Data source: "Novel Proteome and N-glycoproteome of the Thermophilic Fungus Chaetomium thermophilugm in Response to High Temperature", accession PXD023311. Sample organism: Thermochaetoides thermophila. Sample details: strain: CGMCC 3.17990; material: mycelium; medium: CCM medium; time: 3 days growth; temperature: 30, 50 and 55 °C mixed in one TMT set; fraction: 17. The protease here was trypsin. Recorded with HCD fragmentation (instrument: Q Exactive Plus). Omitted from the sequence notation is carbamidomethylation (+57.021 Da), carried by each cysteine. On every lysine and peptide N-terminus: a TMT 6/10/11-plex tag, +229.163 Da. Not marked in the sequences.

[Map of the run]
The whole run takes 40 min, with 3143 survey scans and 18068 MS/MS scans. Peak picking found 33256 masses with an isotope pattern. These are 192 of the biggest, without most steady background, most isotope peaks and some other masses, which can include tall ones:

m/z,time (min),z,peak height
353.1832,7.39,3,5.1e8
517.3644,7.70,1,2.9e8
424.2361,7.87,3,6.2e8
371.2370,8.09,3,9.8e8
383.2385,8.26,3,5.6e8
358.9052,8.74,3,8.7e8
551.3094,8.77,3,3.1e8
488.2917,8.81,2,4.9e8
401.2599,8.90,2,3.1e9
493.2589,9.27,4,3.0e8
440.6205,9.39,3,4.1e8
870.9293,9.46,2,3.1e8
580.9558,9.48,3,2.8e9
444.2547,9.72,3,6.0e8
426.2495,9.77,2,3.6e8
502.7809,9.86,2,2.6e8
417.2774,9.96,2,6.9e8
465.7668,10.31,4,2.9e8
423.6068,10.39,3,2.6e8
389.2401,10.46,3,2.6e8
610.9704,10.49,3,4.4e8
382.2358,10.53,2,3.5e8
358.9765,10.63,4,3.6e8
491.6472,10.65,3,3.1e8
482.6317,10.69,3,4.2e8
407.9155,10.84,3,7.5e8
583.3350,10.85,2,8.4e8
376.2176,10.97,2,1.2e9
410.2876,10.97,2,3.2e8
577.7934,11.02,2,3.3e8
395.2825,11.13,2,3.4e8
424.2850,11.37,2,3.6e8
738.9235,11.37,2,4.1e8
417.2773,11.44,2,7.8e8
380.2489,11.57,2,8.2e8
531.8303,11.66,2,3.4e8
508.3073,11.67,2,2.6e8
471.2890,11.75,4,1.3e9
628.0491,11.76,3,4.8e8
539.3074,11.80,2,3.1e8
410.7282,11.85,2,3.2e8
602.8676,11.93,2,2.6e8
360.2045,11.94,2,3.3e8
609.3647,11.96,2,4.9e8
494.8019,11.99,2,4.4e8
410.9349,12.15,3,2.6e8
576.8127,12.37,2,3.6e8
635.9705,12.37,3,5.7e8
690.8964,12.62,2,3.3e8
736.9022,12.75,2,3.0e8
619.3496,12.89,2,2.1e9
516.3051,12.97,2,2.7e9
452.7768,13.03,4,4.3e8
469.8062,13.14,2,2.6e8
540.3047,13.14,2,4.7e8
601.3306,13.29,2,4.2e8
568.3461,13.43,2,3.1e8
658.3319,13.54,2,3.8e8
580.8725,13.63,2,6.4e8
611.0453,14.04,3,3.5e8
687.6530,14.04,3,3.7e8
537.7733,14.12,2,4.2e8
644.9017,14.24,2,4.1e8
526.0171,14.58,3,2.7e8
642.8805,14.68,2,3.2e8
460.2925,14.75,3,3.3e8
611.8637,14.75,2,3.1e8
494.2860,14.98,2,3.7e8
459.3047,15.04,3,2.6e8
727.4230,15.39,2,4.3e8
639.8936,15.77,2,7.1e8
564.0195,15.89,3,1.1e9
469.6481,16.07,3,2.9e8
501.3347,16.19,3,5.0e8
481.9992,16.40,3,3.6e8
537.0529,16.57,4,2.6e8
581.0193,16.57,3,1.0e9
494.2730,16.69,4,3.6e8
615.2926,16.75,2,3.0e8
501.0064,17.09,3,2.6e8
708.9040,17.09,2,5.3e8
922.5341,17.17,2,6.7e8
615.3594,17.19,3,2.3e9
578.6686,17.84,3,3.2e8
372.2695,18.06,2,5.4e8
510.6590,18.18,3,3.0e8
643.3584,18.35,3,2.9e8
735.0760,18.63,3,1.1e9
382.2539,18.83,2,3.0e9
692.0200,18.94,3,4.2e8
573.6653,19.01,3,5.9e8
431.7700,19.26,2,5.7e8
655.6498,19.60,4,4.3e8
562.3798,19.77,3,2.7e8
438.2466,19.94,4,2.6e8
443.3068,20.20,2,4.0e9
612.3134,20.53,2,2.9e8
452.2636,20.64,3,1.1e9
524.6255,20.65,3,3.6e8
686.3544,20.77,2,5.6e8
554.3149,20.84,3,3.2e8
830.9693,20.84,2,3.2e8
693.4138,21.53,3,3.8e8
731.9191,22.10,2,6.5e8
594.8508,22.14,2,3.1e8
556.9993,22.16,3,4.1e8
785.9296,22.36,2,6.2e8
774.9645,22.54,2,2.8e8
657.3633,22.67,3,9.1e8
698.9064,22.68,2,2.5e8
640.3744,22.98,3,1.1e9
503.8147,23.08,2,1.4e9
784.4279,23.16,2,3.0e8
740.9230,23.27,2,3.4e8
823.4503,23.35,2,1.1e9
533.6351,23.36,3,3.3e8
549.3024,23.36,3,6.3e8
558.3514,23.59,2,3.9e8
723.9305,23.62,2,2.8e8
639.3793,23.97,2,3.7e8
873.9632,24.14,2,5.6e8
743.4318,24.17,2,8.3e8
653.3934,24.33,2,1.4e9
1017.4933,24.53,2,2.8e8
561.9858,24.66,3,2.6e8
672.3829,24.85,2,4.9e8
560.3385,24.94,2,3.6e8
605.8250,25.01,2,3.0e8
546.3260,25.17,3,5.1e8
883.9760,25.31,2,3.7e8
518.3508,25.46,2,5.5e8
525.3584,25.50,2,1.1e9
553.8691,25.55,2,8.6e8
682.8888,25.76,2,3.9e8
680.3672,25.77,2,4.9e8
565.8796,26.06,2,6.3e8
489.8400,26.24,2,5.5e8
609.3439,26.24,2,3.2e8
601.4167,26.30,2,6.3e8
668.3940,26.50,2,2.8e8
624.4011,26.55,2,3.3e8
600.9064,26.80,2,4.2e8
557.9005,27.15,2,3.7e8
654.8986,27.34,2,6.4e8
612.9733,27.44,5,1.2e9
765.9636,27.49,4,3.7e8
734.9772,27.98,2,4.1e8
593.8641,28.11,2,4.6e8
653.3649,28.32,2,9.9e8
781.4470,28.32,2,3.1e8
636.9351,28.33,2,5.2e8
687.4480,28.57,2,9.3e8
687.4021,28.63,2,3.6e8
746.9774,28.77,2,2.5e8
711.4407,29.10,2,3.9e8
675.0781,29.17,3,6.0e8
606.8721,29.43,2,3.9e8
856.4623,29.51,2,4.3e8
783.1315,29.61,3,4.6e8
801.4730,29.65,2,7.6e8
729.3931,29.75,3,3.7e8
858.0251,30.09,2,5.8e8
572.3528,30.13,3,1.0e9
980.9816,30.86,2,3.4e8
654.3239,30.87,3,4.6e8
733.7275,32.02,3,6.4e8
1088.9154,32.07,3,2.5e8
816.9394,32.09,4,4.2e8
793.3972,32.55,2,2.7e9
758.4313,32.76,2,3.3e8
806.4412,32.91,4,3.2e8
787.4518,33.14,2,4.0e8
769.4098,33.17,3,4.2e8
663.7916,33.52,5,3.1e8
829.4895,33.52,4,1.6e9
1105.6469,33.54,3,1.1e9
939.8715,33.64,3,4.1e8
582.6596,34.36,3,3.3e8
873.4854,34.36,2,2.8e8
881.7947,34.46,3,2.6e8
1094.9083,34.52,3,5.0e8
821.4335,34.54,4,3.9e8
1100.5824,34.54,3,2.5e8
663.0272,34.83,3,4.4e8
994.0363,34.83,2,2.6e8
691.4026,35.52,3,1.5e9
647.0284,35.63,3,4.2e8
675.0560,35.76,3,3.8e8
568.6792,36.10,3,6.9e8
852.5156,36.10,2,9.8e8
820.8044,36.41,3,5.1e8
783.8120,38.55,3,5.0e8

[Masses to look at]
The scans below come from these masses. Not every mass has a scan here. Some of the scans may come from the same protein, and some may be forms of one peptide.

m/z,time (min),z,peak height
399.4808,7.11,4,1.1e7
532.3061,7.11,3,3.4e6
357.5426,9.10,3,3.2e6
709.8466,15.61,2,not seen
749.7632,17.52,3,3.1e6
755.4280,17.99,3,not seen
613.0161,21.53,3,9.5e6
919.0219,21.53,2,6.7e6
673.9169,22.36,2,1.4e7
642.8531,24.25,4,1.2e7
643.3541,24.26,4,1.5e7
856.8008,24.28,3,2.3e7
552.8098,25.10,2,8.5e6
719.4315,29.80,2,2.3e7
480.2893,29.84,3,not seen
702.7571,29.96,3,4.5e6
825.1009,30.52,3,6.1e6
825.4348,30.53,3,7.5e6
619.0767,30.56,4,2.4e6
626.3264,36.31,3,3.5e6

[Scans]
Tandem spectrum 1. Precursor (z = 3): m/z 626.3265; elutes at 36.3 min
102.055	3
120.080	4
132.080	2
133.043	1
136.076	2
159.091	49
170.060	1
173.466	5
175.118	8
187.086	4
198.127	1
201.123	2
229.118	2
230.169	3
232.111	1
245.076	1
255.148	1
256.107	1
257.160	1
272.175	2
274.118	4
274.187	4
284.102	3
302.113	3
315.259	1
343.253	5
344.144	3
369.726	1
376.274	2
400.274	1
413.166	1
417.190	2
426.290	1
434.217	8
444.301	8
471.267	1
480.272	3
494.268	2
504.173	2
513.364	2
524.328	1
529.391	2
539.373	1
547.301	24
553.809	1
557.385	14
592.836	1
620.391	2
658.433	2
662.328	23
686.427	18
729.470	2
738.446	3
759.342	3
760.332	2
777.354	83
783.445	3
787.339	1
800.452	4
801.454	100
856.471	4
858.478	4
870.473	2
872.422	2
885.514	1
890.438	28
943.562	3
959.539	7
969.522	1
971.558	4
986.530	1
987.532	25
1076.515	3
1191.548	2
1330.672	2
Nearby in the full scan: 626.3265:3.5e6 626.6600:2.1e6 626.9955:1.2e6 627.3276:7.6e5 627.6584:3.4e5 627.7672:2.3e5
What each peak is:
mz,ion
102.06,imm E
133.04,imm C(cam)
159.09,imm W
175.12,y1
201.12,internal LD-CO
229.12,internal LD
230.17,whole tag
245.08,internal ED
257.16,y2-NH3
274.12,internal DW-CO
274.19,y2
302.11,internal DW
315.26,a1
343.25,b1
344.14,internal LDD
417.19,y3-NH3
426.29,b2-H2O
434.22,y3
444.30,b2
504.17,internal DDLC
529.39,a3
539.37,b3-H2O
547.30,y4
557.39,b3
658.43,a4
662.33,y5
686.43,b4
759.34,y6-H2O
760.33,y6-NH3
777.35,y6
783.45,b5-H2O
801.45,b5
872.42,y7-H2O
890.44,y7
959.54,a6
969.52,b6-H2O
987.53,b6
1076.52,y8
1191.55,y9
1330.67,b9
Top hit: LTLEDWLDDLCVR
Posterior probability: 0.99
Could also be: n/a

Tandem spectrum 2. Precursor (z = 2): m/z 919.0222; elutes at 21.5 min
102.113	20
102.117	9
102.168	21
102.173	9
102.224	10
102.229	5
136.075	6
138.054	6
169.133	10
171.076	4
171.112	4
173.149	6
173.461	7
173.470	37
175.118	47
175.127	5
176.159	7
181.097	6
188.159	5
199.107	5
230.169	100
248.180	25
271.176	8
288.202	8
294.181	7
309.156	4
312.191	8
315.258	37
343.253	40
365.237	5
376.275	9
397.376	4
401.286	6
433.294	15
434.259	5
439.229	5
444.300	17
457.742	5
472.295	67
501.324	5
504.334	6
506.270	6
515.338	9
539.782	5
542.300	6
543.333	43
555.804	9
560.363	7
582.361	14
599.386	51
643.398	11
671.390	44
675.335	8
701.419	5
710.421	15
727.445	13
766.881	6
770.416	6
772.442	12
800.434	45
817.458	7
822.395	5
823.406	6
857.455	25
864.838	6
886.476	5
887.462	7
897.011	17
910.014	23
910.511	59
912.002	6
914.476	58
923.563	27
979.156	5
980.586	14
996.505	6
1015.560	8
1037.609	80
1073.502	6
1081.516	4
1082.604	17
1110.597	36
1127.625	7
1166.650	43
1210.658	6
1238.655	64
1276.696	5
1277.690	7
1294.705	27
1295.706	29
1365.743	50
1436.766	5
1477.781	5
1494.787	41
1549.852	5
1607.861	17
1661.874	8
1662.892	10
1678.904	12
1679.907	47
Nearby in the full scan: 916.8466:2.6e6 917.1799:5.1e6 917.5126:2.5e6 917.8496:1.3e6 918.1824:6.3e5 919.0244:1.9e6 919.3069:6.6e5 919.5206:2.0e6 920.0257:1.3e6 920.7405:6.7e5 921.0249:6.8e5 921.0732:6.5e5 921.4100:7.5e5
What each peak is:
mz,ion
171.11,internal PT-CO
175.12,y1
181.10,internal PT-H2O
199.11,internal PT
230.17,whole tag
271.18,y2-NH3
288.20,y2
294.18,internal PTL-H2O
312.19,internal PTL
315.26,a1
343.25,b1
401.29,y3
444.30,a2
472.30,b2
515.34,a3
543.33,b3
582.36,y5-NH3
599.39,y5
643.40,a4
671.39,b4
710.42,y6-NH3
727.45,y6
772.44,a5
800.43,b5
857.46,b6
886.48,a7
910.01,prec-H2O++
910.51,prec-NH3++
914.48,b7
923.56,y8
980.59,y9
1037.61,y10
1082.60,a9
1110.60,b9
1166.65,y11
1210.66,a10
1238.66,b10
1276.70,y12-H2O
1277.69,y12-NH3
1294.71,y12
1295.71,y12 iso1
1365.74,y13
1436.77,b12
1494.79,y14
1549.85,b13
Top hit: LEAQEGGPVQPTLIR
Posterior probability: 0.99
Could also be: n/a

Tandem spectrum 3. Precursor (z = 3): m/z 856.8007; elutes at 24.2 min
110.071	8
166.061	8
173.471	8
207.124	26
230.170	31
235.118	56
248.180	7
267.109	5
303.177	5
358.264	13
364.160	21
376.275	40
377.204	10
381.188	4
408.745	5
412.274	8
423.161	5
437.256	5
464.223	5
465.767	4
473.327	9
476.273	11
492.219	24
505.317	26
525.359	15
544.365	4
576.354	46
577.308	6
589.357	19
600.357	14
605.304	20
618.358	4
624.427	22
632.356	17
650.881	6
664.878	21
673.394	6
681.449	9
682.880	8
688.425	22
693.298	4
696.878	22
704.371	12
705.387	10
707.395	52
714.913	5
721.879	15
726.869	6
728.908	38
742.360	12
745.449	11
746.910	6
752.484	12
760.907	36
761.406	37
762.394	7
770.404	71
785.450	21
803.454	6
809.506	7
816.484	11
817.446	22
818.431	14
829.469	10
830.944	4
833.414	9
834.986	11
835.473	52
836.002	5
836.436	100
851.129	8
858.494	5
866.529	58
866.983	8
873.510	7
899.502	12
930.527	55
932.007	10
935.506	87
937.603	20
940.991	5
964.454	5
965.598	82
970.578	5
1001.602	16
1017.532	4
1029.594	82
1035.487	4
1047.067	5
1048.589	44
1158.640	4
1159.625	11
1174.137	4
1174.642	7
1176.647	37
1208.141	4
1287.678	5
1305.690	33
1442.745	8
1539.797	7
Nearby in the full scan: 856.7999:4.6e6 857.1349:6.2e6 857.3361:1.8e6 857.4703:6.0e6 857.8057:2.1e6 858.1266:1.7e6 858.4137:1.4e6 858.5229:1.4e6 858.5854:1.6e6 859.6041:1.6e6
What each peak is:
mz,ion
110.07,imm H
207.12,internal PH-CO
230.17,whole tag
235.12,internal PH
267.11,internal HE
358.26,y1-H2O
364.16,internal PHE
376.28,y1
377.20,b1
412.27,b2-CH4SO
476.27,b2
492.22,internal PHEQ
505.32,y2
525.36,b3-CH4SO
576.35,y3
589.36,b3
605.30,internal PHEQL
624.43,b4-CH4SO
632.36,b11++
681.45,b5-CH4SO
688.43,b4
696.88,b12++
704.37,internal PHEQLV
707.40,y4
721.88,y10++
745.45,b5
752.48,b6-CH4SO
760.91,b13++
761.41,b13++ iso1
770.40,y11++
809.51,b7-CH4SO
816.48,b6
817.45,b14++
818.43,y5-H2O
835.47,prec-CH4SO+++
836.44,y5
851.13,prec-NH3+++
866.53,b8-CH4SO
866.98,b15++
873.51,b7
930.53,b8
935.51,y6
940.99,y16++
965.60,b9-CH4SO
1001.60,a9
1029.59,b9
1047.07,y18++
1048.59,y7
1158.64,y8-H2O
1159.63,y8-NH3
1176.65,y8
1287.68,y9-H2O
1305.69,y9
1442.75,y10
1539.80,y11
Top hit: M[Oxidation]VLVGAGGVPHEQLVEMAEK
Posterior probability: 0.99
Could also be: n/a

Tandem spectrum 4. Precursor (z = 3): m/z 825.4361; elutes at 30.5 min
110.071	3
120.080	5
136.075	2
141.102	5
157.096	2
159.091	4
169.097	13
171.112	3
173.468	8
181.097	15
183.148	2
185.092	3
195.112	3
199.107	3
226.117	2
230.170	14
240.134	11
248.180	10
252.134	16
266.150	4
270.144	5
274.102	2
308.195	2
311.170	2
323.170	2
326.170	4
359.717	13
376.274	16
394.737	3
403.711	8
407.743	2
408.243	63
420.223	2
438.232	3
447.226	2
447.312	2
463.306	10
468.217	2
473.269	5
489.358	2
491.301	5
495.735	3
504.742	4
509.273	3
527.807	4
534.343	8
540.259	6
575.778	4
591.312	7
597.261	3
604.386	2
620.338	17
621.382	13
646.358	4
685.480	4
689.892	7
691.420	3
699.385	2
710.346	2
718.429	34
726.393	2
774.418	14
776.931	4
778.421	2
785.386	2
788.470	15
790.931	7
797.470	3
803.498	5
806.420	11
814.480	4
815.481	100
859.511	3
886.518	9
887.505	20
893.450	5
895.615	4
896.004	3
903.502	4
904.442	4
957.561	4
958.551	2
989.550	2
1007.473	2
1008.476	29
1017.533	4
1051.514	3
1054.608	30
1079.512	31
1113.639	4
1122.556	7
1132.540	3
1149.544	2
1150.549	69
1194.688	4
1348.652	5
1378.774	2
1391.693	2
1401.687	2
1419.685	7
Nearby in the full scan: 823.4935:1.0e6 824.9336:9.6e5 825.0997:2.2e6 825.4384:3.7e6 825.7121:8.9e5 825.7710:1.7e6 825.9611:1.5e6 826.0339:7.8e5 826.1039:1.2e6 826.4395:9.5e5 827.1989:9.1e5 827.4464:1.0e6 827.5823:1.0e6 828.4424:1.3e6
What each peak is:
mz,ion
120.08,imm F
141.10,internal AP-CO
157.10,internal PS-CO
159.09,imm W
169.10,internal AP
171.11,internal PT-CO
181.10,internal PT-H2O
185.09,internal PS
195.11,internal PP
199.11,internal PT
230.17,whole tag
240.13,internal AAP
252.13,internal APT-H2O
266.15,internal APP
270.14,internal APT
274.10,internal SDA
311.17,internal APAA
359.72,y5++
376.27,y1
408.24,y6++
438.23,internal PTAPA
463.31,y2
473.27,b2
509.27,internal PTAPAA
527.81,y9++
534.34,y3
620.34,b3
621.38,y4
718.43,y5
778.42,a4
790.93,y15++
797.47,y6-H2O
806.42,b4
815.48,y6
886.52,y7
893.45,b5
957.56,y8
1008.48,b6
1051.51,a7
1054.61,y9
1079.51,b7
1122.56,a8
1132.54,b8-H2O
1150.55,b8
1348.65,b10
1391.69,a11
1401.69,b11-H2O
1419.69,b11
Top hit: GWFWSDAAPTAPAAPPSASK with an M+1 precursor
Posterior probability: 0.99
Could also be: n/a

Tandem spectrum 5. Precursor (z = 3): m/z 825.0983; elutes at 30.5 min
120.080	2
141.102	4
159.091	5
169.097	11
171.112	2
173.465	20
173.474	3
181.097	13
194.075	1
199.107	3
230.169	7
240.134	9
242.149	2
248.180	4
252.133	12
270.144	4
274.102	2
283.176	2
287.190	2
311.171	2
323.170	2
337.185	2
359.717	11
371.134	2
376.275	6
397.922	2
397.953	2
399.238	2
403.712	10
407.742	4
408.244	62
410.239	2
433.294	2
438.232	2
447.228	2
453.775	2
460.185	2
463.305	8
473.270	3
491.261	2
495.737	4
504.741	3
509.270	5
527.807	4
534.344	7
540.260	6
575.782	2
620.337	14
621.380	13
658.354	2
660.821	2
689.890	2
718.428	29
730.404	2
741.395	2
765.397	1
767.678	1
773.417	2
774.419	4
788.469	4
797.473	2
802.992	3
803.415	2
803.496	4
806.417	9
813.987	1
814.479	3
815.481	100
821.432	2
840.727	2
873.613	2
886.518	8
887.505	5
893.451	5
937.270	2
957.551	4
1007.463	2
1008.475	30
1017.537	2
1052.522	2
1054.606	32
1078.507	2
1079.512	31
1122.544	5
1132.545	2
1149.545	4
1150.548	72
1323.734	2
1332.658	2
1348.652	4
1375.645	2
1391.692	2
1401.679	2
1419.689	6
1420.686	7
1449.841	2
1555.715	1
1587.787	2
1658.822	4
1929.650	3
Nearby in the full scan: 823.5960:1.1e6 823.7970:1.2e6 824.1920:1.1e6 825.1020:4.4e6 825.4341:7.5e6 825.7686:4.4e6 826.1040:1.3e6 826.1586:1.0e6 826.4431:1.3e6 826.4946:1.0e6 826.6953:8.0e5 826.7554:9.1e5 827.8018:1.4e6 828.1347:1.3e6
What each peak is:
mz,ion
120.08,imm F
141.10,internal AP-CO
159.09,imm W
169.10,internal AP
171.11,internal PT-CO
181.10,internal PT-H2O
199.11,internal PT
230.17,whole tag
240.13,internal AAP
252.13,internal APT-H2O
270.14,internal APT
274.10,internal SDA
287.19,b1
311.17,internal APAA
337.19,internal PAAP
359.72,y5++
376.28,y1
399.24,y6-H2O++
408.24,y6++
438.23,internal PTAPA
460.19,internal WSDA
463.31,y2
473.27,b2
509.27,internal PTAPAA
527.81,y9++
534.34,y3
620.34,b3
621.38,y4
718.43,y5
797.47,y6-H2O
806.42,b4
815.48,y6
886.52,y7
893.45,b5
957.55,y8
1008.48,b6
1054.61,y9
1079.51,b7
1132.55,b8-H2O
1150.55,b8
1323.73,y12
1348.65,b10
1391.69,a11
1401.68,b11-H2O
1419.69,b11
1420.69,b11 iso1
1587.79,b13
1658.82,b14
Top hit: GWFWSDAAPTAPAAPPSASK
Posterior probability: 0.99
Could also be: n/a

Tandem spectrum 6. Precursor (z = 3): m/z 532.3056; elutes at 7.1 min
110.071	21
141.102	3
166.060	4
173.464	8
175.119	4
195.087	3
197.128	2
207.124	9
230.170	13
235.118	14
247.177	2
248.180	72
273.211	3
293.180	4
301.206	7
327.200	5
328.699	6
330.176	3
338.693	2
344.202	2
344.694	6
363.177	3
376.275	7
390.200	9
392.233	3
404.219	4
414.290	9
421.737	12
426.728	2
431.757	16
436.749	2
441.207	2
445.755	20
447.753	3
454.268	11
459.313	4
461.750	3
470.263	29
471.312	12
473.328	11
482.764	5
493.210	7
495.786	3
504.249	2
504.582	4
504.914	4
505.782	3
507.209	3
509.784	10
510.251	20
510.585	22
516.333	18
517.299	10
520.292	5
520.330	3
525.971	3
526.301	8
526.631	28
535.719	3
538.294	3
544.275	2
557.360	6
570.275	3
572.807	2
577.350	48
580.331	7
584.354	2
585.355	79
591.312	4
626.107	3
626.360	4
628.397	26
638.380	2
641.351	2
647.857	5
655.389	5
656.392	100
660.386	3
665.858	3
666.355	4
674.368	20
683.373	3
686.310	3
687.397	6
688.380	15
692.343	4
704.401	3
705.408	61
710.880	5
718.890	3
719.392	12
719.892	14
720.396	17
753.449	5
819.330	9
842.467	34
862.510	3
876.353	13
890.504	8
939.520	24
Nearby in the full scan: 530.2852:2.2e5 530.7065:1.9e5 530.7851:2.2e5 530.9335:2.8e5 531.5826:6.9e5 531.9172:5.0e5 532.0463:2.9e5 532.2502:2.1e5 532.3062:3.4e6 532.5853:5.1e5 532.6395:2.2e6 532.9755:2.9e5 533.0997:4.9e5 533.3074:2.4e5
What each peak is: no assignments
Top hit: unknown

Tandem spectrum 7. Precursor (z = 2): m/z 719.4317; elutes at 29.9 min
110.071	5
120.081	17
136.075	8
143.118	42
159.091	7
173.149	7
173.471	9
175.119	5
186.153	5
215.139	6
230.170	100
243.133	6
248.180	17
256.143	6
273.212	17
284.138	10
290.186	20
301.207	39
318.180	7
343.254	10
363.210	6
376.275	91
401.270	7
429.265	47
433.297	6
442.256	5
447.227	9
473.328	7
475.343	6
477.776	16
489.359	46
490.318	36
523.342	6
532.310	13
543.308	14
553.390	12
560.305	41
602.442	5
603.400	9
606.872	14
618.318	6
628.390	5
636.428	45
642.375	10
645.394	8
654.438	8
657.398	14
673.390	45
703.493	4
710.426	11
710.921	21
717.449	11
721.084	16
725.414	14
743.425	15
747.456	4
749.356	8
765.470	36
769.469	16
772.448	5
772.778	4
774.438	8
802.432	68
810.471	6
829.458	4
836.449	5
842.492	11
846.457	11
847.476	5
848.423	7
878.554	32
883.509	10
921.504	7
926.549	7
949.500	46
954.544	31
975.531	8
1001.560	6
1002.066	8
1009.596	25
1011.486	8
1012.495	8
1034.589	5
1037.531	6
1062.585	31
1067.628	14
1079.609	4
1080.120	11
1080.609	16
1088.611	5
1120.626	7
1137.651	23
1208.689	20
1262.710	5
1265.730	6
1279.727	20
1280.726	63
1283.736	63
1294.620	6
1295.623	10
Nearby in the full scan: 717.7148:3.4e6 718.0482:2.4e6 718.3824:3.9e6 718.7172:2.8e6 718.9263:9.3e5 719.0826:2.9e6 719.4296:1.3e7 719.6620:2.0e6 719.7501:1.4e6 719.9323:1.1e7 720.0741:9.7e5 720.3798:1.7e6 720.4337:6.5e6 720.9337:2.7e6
What each peak is:
mz,ion
120.08,imm F
215.14,internal LE-CO
230.17,whole tag
243.13,internal LE
273.21,a1
301.21,b1
376.28,y1
401.27,a2
429.27,b2
489.36,y2
532.31,a3
560.31,b3
636.43,y3
645.39,a4
673.39,b4
710.43,prec-H2O++
710.92,prec-NH3++
747.46,y4-H2O
765.47,y4
774.44,a5
802.43,b5
878.55,y5
921.50,a6
949.50,b6
1009.60,y6
1034.59,a7
1062.59,b7
1120.63,y7-NH3
1137.65,y7
Top hit: AQMLEFIK
Posterior probability: 0.99
Could also be: n/a

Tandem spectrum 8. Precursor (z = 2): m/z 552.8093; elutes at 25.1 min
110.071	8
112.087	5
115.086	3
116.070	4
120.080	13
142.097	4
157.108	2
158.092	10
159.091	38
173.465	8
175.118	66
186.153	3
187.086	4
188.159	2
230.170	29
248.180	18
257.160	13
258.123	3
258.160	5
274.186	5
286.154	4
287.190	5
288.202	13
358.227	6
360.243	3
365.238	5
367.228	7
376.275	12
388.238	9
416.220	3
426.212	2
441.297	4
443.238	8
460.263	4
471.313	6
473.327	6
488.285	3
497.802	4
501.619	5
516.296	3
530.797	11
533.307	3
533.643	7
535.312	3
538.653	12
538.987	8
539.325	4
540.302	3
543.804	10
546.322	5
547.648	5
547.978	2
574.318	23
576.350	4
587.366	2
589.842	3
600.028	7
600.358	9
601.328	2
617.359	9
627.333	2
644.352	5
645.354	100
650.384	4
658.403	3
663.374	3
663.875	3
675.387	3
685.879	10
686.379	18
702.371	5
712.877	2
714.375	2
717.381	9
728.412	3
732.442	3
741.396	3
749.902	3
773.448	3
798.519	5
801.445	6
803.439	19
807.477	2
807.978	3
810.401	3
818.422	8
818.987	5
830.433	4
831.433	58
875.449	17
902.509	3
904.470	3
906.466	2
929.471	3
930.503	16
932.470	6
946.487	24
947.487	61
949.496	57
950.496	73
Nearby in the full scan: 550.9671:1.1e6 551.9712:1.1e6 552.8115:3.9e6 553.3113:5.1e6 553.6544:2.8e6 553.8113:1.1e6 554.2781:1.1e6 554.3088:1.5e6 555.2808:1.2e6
What each peak is:
mz,ion
112.09,imm R-NH3
157.11,y1-H2O
158.09,y1-NH3
159.09,imm W
175.12,y1
230.17,whole tag
257.16,y2-NH3
274.19,y2
287.19,b1
360.24,a2
388.24,b2
443.24,y3-NH3
460.26,y3
543.80,prec-H2O++
546.32,a3
574.32,b3
617.36,a4
645.35,b4
717.38,y5
803.44,a5
818.42,y6
831.43,b5
902.51,a6
930.50,b6
Top hit: GTWAWVR
Posterior probability: 0.98
Could also be: n/a

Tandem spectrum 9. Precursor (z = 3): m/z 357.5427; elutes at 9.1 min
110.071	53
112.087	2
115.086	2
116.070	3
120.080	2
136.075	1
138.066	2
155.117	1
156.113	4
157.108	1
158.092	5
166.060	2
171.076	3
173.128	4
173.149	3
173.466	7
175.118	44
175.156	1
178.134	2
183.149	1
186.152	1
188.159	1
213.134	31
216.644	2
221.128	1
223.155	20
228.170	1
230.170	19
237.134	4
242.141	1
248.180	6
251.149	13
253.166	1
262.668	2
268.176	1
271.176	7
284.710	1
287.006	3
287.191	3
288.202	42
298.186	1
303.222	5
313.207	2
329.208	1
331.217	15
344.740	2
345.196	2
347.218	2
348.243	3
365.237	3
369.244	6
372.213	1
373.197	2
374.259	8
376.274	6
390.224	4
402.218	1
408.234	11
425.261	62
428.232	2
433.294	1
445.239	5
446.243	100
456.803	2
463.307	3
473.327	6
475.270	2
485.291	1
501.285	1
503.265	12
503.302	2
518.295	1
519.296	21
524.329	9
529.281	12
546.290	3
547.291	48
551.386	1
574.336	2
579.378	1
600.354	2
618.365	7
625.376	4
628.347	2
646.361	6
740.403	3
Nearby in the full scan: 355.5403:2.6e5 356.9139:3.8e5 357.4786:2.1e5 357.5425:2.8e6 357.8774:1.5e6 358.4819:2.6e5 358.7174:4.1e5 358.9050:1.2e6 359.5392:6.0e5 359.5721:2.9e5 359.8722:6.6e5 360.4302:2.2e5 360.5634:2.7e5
What each peak is:
mz,ion
110.07,imm H
112.09,imm R-NH3
157.11,y1-H2O
158.09,y1-NH3
175.12,y1
213.13,y3++
223.16,internal HI-CO
230.17,whole tag
237.13,internal VH
251.15,internal HI
262.67,y4++
271.18,y2-NH3
288.20,y2
303.22,a1
331.22,b1
408.23,y3-NH3
425.26,y3
428.23,b2-H2O
446.24,b2
519.30,a3
524.33,y4
529.28,b3-H2O
547.29,b3
618.37,a4
625.38,y5
628.35,b4-H2O
646.36,b4
740.40,y6
Top hit: TDTVHIR
Posterior probability: 0.99
Could also be: n/a

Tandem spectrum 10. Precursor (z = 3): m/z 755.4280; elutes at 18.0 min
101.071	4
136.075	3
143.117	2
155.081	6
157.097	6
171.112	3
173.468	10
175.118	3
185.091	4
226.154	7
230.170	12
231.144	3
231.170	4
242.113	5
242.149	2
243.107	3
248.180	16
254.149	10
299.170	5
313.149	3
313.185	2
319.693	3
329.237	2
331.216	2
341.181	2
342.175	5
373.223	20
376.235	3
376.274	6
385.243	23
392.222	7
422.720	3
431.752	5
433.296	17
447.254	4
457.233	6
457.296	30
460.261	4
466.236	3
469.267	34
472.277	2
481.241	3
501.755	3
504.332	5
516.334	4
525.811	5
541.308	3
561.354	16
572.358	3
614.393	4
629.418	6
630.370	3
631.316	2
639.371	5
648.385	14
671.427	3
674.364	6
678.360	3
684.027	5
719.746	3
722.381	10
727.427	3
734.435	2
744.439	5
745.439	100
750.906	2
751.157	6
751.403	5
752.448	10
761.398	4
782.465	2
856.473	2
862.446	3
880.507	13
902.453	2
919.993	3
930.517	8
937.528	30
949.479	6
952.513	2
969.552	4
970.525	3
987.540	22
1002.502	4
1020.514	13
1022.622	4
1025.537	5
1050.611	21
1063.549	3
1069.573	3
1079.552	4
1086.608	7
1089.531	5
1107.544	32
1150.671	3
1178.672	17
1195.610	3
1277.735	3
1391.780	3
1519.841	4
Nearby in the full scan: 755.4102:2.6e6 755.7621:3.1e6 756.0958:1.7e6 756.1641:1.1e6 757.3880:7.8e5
What each peak is:
mz,ion
101.07,imm Q
143.12,internal GL-CO
157.10,internal VG
171.11,internal GL
185.09,internal PS
230.17,whole tag
242.11,internal PSG
242.15,internal LQ
243.11,internal GGQ
299.17,internal QGL
313.15,internal QPS
329.24,b1
342.18,internal QVGG
373.22,y6++
376.27,y1
433.30,y2
457.30,b2
481.24,internal PPTQG
504.33,y3
561.35,y4
630.37,y5-H2O
648.39,y5
727.43,y6-H2O
734.44,b5-H2O
745.44,y6
752.45,b5
856.47,y7-NH3
880.51,b6
930.52,y8
937.53,b7
987.54,y9
1022.62,a8
1050.61,b8
1069.57,y10-NH3
1086.61,y10
1150.67,a9
1178.67,b9
1277.74,b10
1391.78,b12
1519.84,b13
Top hit: VQPPTQGLQVGGQPSGAGK
Posterior probability: 0.99
Could also be: n/a

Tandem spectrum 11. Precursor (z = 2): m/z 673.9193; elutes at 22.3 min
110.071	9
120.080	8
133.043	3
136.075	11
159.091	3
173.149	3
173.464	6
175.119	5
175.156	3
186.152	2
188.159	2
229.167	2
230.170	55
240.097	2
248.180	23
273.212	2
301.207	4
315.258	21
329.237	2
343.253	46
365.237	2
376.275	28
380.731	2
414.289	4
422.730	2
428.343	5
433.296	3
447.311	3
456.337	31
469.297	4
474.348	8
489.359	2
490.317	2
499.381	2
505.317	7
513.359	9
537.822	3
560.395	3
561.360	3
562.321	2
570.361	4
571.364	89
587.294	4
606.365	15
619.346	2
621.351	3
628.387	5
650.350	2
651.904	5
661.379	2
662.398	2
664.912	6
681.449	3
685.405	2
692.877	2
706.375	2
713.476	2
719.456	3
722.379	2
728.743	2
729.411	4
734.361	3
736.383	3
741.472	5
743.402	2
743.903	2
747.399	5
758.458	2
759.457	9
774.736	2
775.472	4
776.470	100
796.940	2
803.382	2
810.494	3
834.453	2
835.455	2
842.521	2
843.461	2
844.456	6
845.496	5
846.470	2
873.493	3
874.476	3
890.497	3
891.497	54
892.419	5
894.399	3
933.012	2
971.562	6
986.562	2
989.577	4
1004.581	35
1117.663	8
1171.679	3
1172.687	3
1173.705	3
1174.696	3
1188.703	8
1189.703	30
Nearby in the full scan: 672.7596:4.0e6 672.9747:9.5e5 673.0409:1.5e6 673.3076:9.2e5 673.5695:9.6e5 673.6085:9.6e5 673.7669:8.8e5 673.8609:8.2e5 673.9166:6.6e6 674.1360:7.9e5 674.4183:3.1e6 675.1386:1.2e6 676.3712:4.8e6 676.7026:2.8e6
What each peak is:
mz,ion
230.17,whole tag
315.26,a1
343.25,b1
376.28,y1
428.34,a2
456.34,b2
505.32,y2
571.36,b3
606.37,y3
628.39,b4
664.91,prec-H2O++
713.48,a5
719.46,y4
741.47,b5
758.46,y5-H2O
776.47,y5
842.52,b6
873.49,y6-H2O
874.48,y6-NH3
891.50,y6
971.56,b7
986.56,y7-H2O
1004.58,y7
Top hit: IIDGITEK
Posterior probability: 0.99
Could also be: n/a

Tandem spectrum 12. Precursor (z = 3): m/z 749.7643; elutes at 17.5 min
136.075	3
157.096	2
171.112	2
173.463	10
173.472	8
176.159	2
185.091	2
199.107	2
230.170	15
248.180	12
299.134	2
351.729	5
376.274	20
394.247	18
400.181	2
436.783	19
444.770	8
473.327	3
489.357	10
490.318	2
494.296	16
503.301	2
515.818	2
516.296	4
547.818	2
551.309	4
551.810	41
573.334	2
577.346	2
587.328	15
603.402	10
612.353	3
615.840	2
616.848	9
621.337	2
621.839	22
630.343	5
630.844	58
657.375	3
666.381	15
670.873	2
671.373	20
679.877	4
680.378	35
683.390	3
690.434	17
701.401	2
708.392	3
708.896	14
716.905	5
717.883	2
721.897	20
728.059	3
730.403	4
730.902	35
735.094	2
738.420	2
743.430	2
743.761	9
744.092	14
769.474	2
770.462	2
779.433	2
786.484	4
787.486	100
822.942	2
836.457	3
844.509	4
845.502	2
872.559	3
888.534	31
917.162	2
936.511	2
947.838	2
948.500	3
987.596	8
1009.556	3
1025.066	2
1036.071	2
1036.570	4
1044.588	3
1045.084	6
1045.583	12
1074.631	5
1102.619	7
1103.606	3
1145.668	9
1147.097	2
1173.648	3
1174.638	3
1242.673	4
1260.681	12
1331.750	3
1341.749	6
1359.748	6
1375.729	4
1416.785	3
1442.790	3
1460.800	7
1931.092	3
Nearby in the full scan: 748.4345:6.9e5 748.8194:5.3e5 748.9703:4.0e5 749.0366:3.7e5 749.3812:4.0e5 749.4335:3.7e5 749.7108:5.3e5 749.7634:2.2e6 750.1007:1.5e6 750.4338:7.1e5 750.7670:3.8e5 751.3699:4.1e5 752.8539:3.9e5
What each peak is:
mz,ion
157.10,internal PS-CO
171.11,internal GL
185.09,internal PS
199.11,internal TP
230.17,whole tag
299.13,internal PSN
376.27,y1
394.25,y5++
400.18,internal TPSN
436.78,b4++
444.77,y6++
489.36,y2
494.30,b5++
551.81,b6++
573.33,y9++
587.33,b7++
603.40,y3
621.84,b8-H2O++
630.84,b8++
671.37,b9-H2O++
680.38,b9++
690.43,y4
721.90,b10-H2O++
730.90,b10++
743.76,prec-H2O+++
744.09,prec-NH3+++
769.47,y5-H2O
770.46,y5-NH3
779.43,b11++
787.49,y5
822.94,b12++
872.56,b4
888.53,y6
936.51,b14++
1074.63,y8
1102.62,b6
1145.67,y9
1173.65,b7
1242.67,b8-H2O
1260.68,b8
1331.75,a9
1341.75,b9-H2O
1359.75,b9
1375.73,y11
1442.79,b10-H2O
1460.80,b10
Top hit: KGLDDDASVTPSNLK
Posterior probability: 0.99
Could also be: n/a

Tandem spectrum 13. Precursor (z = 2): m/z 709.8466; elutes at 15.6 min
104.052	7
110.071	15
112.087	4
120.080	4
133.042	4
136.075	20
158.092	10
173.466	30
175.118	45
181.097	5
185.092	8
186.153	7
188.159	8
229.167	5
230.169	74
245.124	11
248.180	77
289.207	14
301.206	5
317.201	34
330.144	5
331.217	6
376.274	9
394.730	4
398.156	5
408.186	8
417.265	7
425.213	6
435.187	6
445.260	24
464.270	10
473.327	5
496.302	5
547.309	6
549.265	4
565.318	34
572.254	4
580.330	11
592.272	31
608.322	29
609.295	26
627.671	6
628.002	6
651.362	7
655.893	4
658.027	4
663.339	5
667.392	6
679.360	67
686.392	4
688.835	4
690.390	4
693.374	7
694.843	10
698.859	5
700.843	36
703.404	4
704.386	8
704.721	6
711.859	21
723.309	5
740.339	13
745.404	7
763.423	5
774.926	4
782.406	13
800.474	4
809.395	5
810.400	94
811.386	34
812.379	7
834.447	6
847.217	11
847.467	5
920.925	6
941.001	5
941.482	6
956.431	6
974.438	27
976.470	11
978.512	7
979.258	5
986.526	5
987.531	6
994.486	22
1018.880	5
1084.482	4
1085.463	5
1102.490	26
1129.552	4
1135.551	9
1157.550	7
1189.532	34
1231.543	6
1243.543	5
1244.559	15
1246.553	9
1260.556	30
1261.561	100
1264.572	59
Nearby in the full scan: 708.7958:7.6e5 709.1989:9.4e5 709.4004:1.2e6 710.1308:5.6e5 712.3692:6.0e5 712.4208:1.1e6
What each peak is:
mz,ion
104.05,imm M
112.09,imm R-NH3
136.08,imm Y
158.09,y1-NH3
175.12,y1
185.09,internal PS
230.17,whole tag
245.12,y2-NH3
289.21,a1
317.20,b1
408.19,y3-NH3
417.27,a2
425.21,y3
435.19,internal PSYS
445.26,b2
580.33,a3
592.27,y5-NH3
608.32,b3
609.30,y5
651.36,a4
679.36,b4
700.84,prec-H2O++
723.31,y6-NH3
740.34,y6
782.41,a5
810.40,b5
956.43,y8-H2O
974.44,y8
976.47,b7-H2O
994.49,b7
1084.48,y9-H2O
1085.46,y9-NH3
1102.49,y9
1129.55,a8
1157.55,b8
Top hit: SQYAMPSYSR
Posterior probability: 0.99
Could also be: n/a

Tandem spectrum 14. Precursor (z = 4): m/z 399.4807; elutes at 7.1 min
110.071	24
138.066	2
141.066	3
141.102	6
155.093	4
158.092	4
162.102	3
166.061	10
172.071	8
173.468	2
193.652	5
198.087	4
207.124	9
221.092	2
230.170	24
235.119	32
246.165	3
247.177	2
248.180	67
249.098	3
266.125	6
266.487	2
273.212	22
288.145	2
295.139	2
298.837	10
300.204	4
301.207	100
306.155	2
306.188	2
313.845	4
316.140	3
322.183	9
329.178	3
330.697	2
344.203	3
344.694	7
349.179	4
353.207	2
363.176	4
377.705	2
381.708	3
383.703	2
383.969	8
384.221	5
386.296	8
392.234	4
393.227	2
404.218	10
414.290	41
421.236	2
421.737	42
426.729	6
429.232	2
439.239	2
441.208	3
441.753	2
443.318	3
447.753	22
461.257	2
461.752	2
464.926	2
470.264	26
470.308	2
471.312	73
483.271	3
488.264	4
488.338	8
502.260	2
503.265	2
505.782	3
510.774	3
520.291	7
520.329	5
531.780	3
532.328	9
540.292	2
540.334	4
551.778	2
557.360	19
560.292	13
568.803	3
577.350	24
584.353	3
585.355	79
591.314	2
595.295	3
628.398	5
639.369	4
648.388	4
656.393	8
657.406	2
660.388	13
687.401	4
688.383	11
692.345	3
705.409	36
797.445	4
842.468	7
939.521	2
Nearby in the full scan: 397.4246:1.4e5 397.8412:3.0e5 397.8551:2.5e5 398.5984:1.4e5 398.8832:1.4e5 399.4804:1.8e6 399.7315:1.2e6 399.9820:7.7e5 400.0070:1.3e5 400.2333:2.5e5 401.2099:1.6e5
What each peak is: no assignments
Top hit: no reliable match

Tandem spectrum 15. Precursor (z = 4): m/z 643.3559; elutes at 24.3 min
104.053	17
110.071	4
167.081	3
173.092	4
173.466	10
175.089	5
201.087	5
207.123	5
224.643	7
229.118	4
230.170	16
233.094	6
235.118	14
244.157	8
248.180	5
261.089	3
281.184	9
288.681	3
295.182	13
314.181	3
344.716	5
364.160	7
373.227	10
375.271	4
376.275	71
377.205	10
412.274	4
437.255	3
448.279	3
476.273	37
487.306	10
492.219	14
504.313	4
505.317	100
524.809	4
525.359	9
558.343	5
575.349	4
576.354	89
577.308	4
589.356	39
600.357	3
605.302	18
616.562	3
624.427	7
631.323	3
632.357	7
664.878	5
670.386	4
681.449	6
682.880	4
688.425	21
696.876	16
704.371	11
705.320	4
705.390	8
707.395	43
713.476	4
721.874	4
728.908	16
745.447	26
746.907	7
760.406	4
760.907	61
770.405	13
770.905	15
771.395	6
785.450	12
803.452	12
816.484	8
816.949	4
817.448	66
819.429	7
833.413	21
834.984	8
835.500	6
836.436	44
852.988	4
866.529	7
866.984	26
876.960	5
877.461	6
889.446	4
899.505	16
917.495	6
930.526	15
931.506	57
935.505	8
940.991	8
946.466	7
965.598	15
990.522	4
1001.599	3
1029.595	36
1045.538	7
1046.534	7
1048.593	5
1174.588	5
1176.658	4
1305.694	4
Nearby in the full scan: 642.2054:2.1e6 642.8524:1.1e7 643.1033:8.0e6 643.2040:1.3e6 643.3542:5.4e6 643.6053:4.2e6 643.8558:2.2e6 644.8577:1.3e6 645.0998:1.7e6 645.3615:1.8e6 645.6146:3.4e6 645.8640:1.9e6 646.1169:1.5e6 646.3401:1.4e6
What each peak is:
mz,ion
104.05,imm M
110.07,imm H
173.09,internal AE-CO
201.09,internal AE
207.12,internal PH-CO
229.12,internal VE
230.17,whole tag
233.09,internal EM-CO
235.12,internal PH
244.16,y2-H2O++
261.09,internal EM
288.68,y3++
364.16,internal PHE
376.28,y1
377.21,b1
412.27,b2-CH4SO
448.28,a2
476.27,b2
487.31,y2-H2O
492.22,internal PHEQ
505.32,y2
525.36,b3-CH4SO
558.34,y3-H2O
576.35,y3
589.36,b3
605.30,internal PHEQL
624.43,b4-CH4SO
632.36,b11++
681.45,b5-CH4SO
688.43,b4
696.88,b12++
704.37,internal PHEQLV
707.40,y4
721.87,y10++
745.45,b5
760.91,b13++
770.41,y11++
770.91,y11++ iso1
816.48,b6
817.45,b14++
836.44,y5
866.53,b8-CH4SO
866.98,b15++
876.96,y14++
877.46,y14++ iso1
917.50,y6-H2O
930.53,b8
931.51,b16++
935.51,y6
940.99,y16++
965.60,b9-CH4SO
990.52,y17++
1001.60,a9
1029.60,b9
1048.59,y7
1176.66,y8
1305.69,y9
Top hit: M[Oxidation]VLVGAGGVPHEQLVEMAEK with an M+2 precursor
Posterior probability: 0.99
Could also be: n/a

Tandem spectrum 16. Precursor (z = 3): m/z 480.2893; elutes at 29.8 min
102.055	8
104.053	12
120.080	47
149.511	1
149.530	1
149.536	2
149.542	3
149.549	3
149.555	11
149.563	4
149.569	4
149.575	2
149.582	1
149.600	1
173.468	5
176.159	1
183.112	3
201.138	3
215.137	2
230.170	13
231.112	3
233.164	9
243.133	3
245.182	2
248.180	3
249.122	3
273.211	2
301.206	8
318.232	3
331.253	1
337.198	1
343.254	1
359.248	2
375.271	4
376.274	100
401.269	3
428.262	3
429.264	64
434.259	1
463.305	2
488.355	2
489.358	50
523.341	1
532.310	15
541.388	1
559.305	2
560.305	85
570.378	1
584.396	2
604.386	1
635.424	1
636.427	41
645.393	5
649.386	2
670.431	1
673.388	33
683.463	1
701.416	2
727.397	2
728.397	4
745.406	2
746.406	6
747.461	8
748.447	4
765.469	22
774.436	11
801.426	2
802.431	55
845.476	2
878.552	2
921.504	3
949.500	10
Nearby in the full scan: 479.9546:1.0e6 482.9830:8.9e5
What each peak is:
mz,ion
102.06,imm E
104.05,imm M
120.08,imm F
215.14,internal LE-CO
230.17,whole tag
243.13,internal LE
245.18,y2++
273.21,a1
301.21,b1
359.25,y1-NH3
376.27,y1
401.27,a2
429.26,b2
489.36,y2
532.31,a3
560.31,b3
636.43,y3
645.39,a4
673.39,b4
747.46,y4-H2O
748.45,y4-NH3
765.47,y4
774.44,a5
802.43,b5
878.55,y5
921.50,a6
949.50,b6
Top hit: AQMLEFIK with an M+1 precursor
Posterior probability: 0.99
Could also be: n/a

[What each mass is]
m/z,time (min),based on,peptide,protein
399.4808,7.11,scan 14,unknown,-
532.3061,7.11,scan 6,unknown,-
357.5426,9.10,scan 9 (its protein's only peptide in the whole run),TDTVHIR,Uncharacterized protein (G0RYY7) (rests on one peptide)
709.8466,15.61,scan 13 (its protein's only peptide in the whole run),SQYAMPSYSR,BHLH domain-containing protein (G0SA14) (rests on one peptide)
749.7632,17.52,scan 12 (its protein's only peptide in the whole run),KGLDDDASVTPSNLK,Hydrolase-like protein (G0S2A8) (rests on one peptide)
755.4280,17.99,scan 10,VQPPTQGLQVGGQPSGAGK,Nudix hydrolase domain-containing protein (G0SFJ3)
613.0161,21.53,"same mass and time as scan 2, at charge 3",LEAQEGGPVQPTLIR,Holocytochrome c-type synthase (G0S9M6)
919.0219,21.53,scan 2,LEAQEGGPVQPTLIR,Holocytochrome c-type synthase (G0S9M6)
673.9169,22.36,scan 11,IIDGITEK,mitochondrial processing peptidase (G0SBW8)
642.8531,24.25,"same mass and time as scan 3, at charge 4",M[Oxidation]VLVGAGGVPHEQLVEMAEK,mitochondrial processing peptidase (G0SBW8)
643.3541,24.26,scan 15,M[Oxidation]VLVGAGGVPHEQLVEMAEK with an M+2 precursor,mitochondrial processing peptidase (G0SBW8)
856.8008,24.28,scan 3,M[Oxidation]VLVGAGGVPHEQLVEMAEK,mitochondrial processing peptidase (G0SBW8)
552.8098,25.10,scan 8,GTWAWVR,Uncharacterized protein (G0S1T6)
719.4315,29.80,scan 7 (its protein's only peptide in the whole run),AQMLEFIK,Uncharacterized protein (G0SE67) (rests on one peptide)
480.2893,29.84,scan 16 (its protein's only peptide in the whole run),AQMLEFIK with an M+1 precursor,Uncharacterized protein (G0SE67) (rests on one peptide)
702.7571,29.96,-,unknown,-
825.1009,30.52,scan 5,GWFWSDAAPTAPAAPPSASK,Holocytochrome c-type synthase (G0S9M6)
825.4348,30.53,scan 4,GWFWSDAAPTAPAAPPSASK with an M+1 precursor,Holocytochrome c-type synthase (G0S9M6)
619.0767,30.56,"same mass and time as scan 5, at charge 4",GWFWSDAAPTAPAAPPSASK,Holocytochrome c-type synthase (G0S9M6)
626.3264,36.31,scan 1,LTLEDWLDDLCVR,Nudix hydrolase domain-containing protein (G0SFJ3)

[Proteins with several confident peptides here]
- Scans 1 and 10: 2 peptides of Nudix hydrolase domain-containing protein (CTHT_0071040, G0SFJ3, Chaetomium thermophilum). These scans cover residues 6-18 and 324-342 of its 1180 residues.
- Scans 2, 4 and 5: 2 peptides of Holocytochrome c-type synthase (CTHT_0046440, G0S9M6, Chaetomium thermophilum). These scans cover residues 2-21 and 212-226 of its 338 residues.
- Scans 3, 11 and 15: 2 peptides of mitochondrial processing peptidase (CTHT_0055060, G0SBW8, Chaetomium thermophilum). These scans cover residues 260-279 and 466-473 of its 513 residues.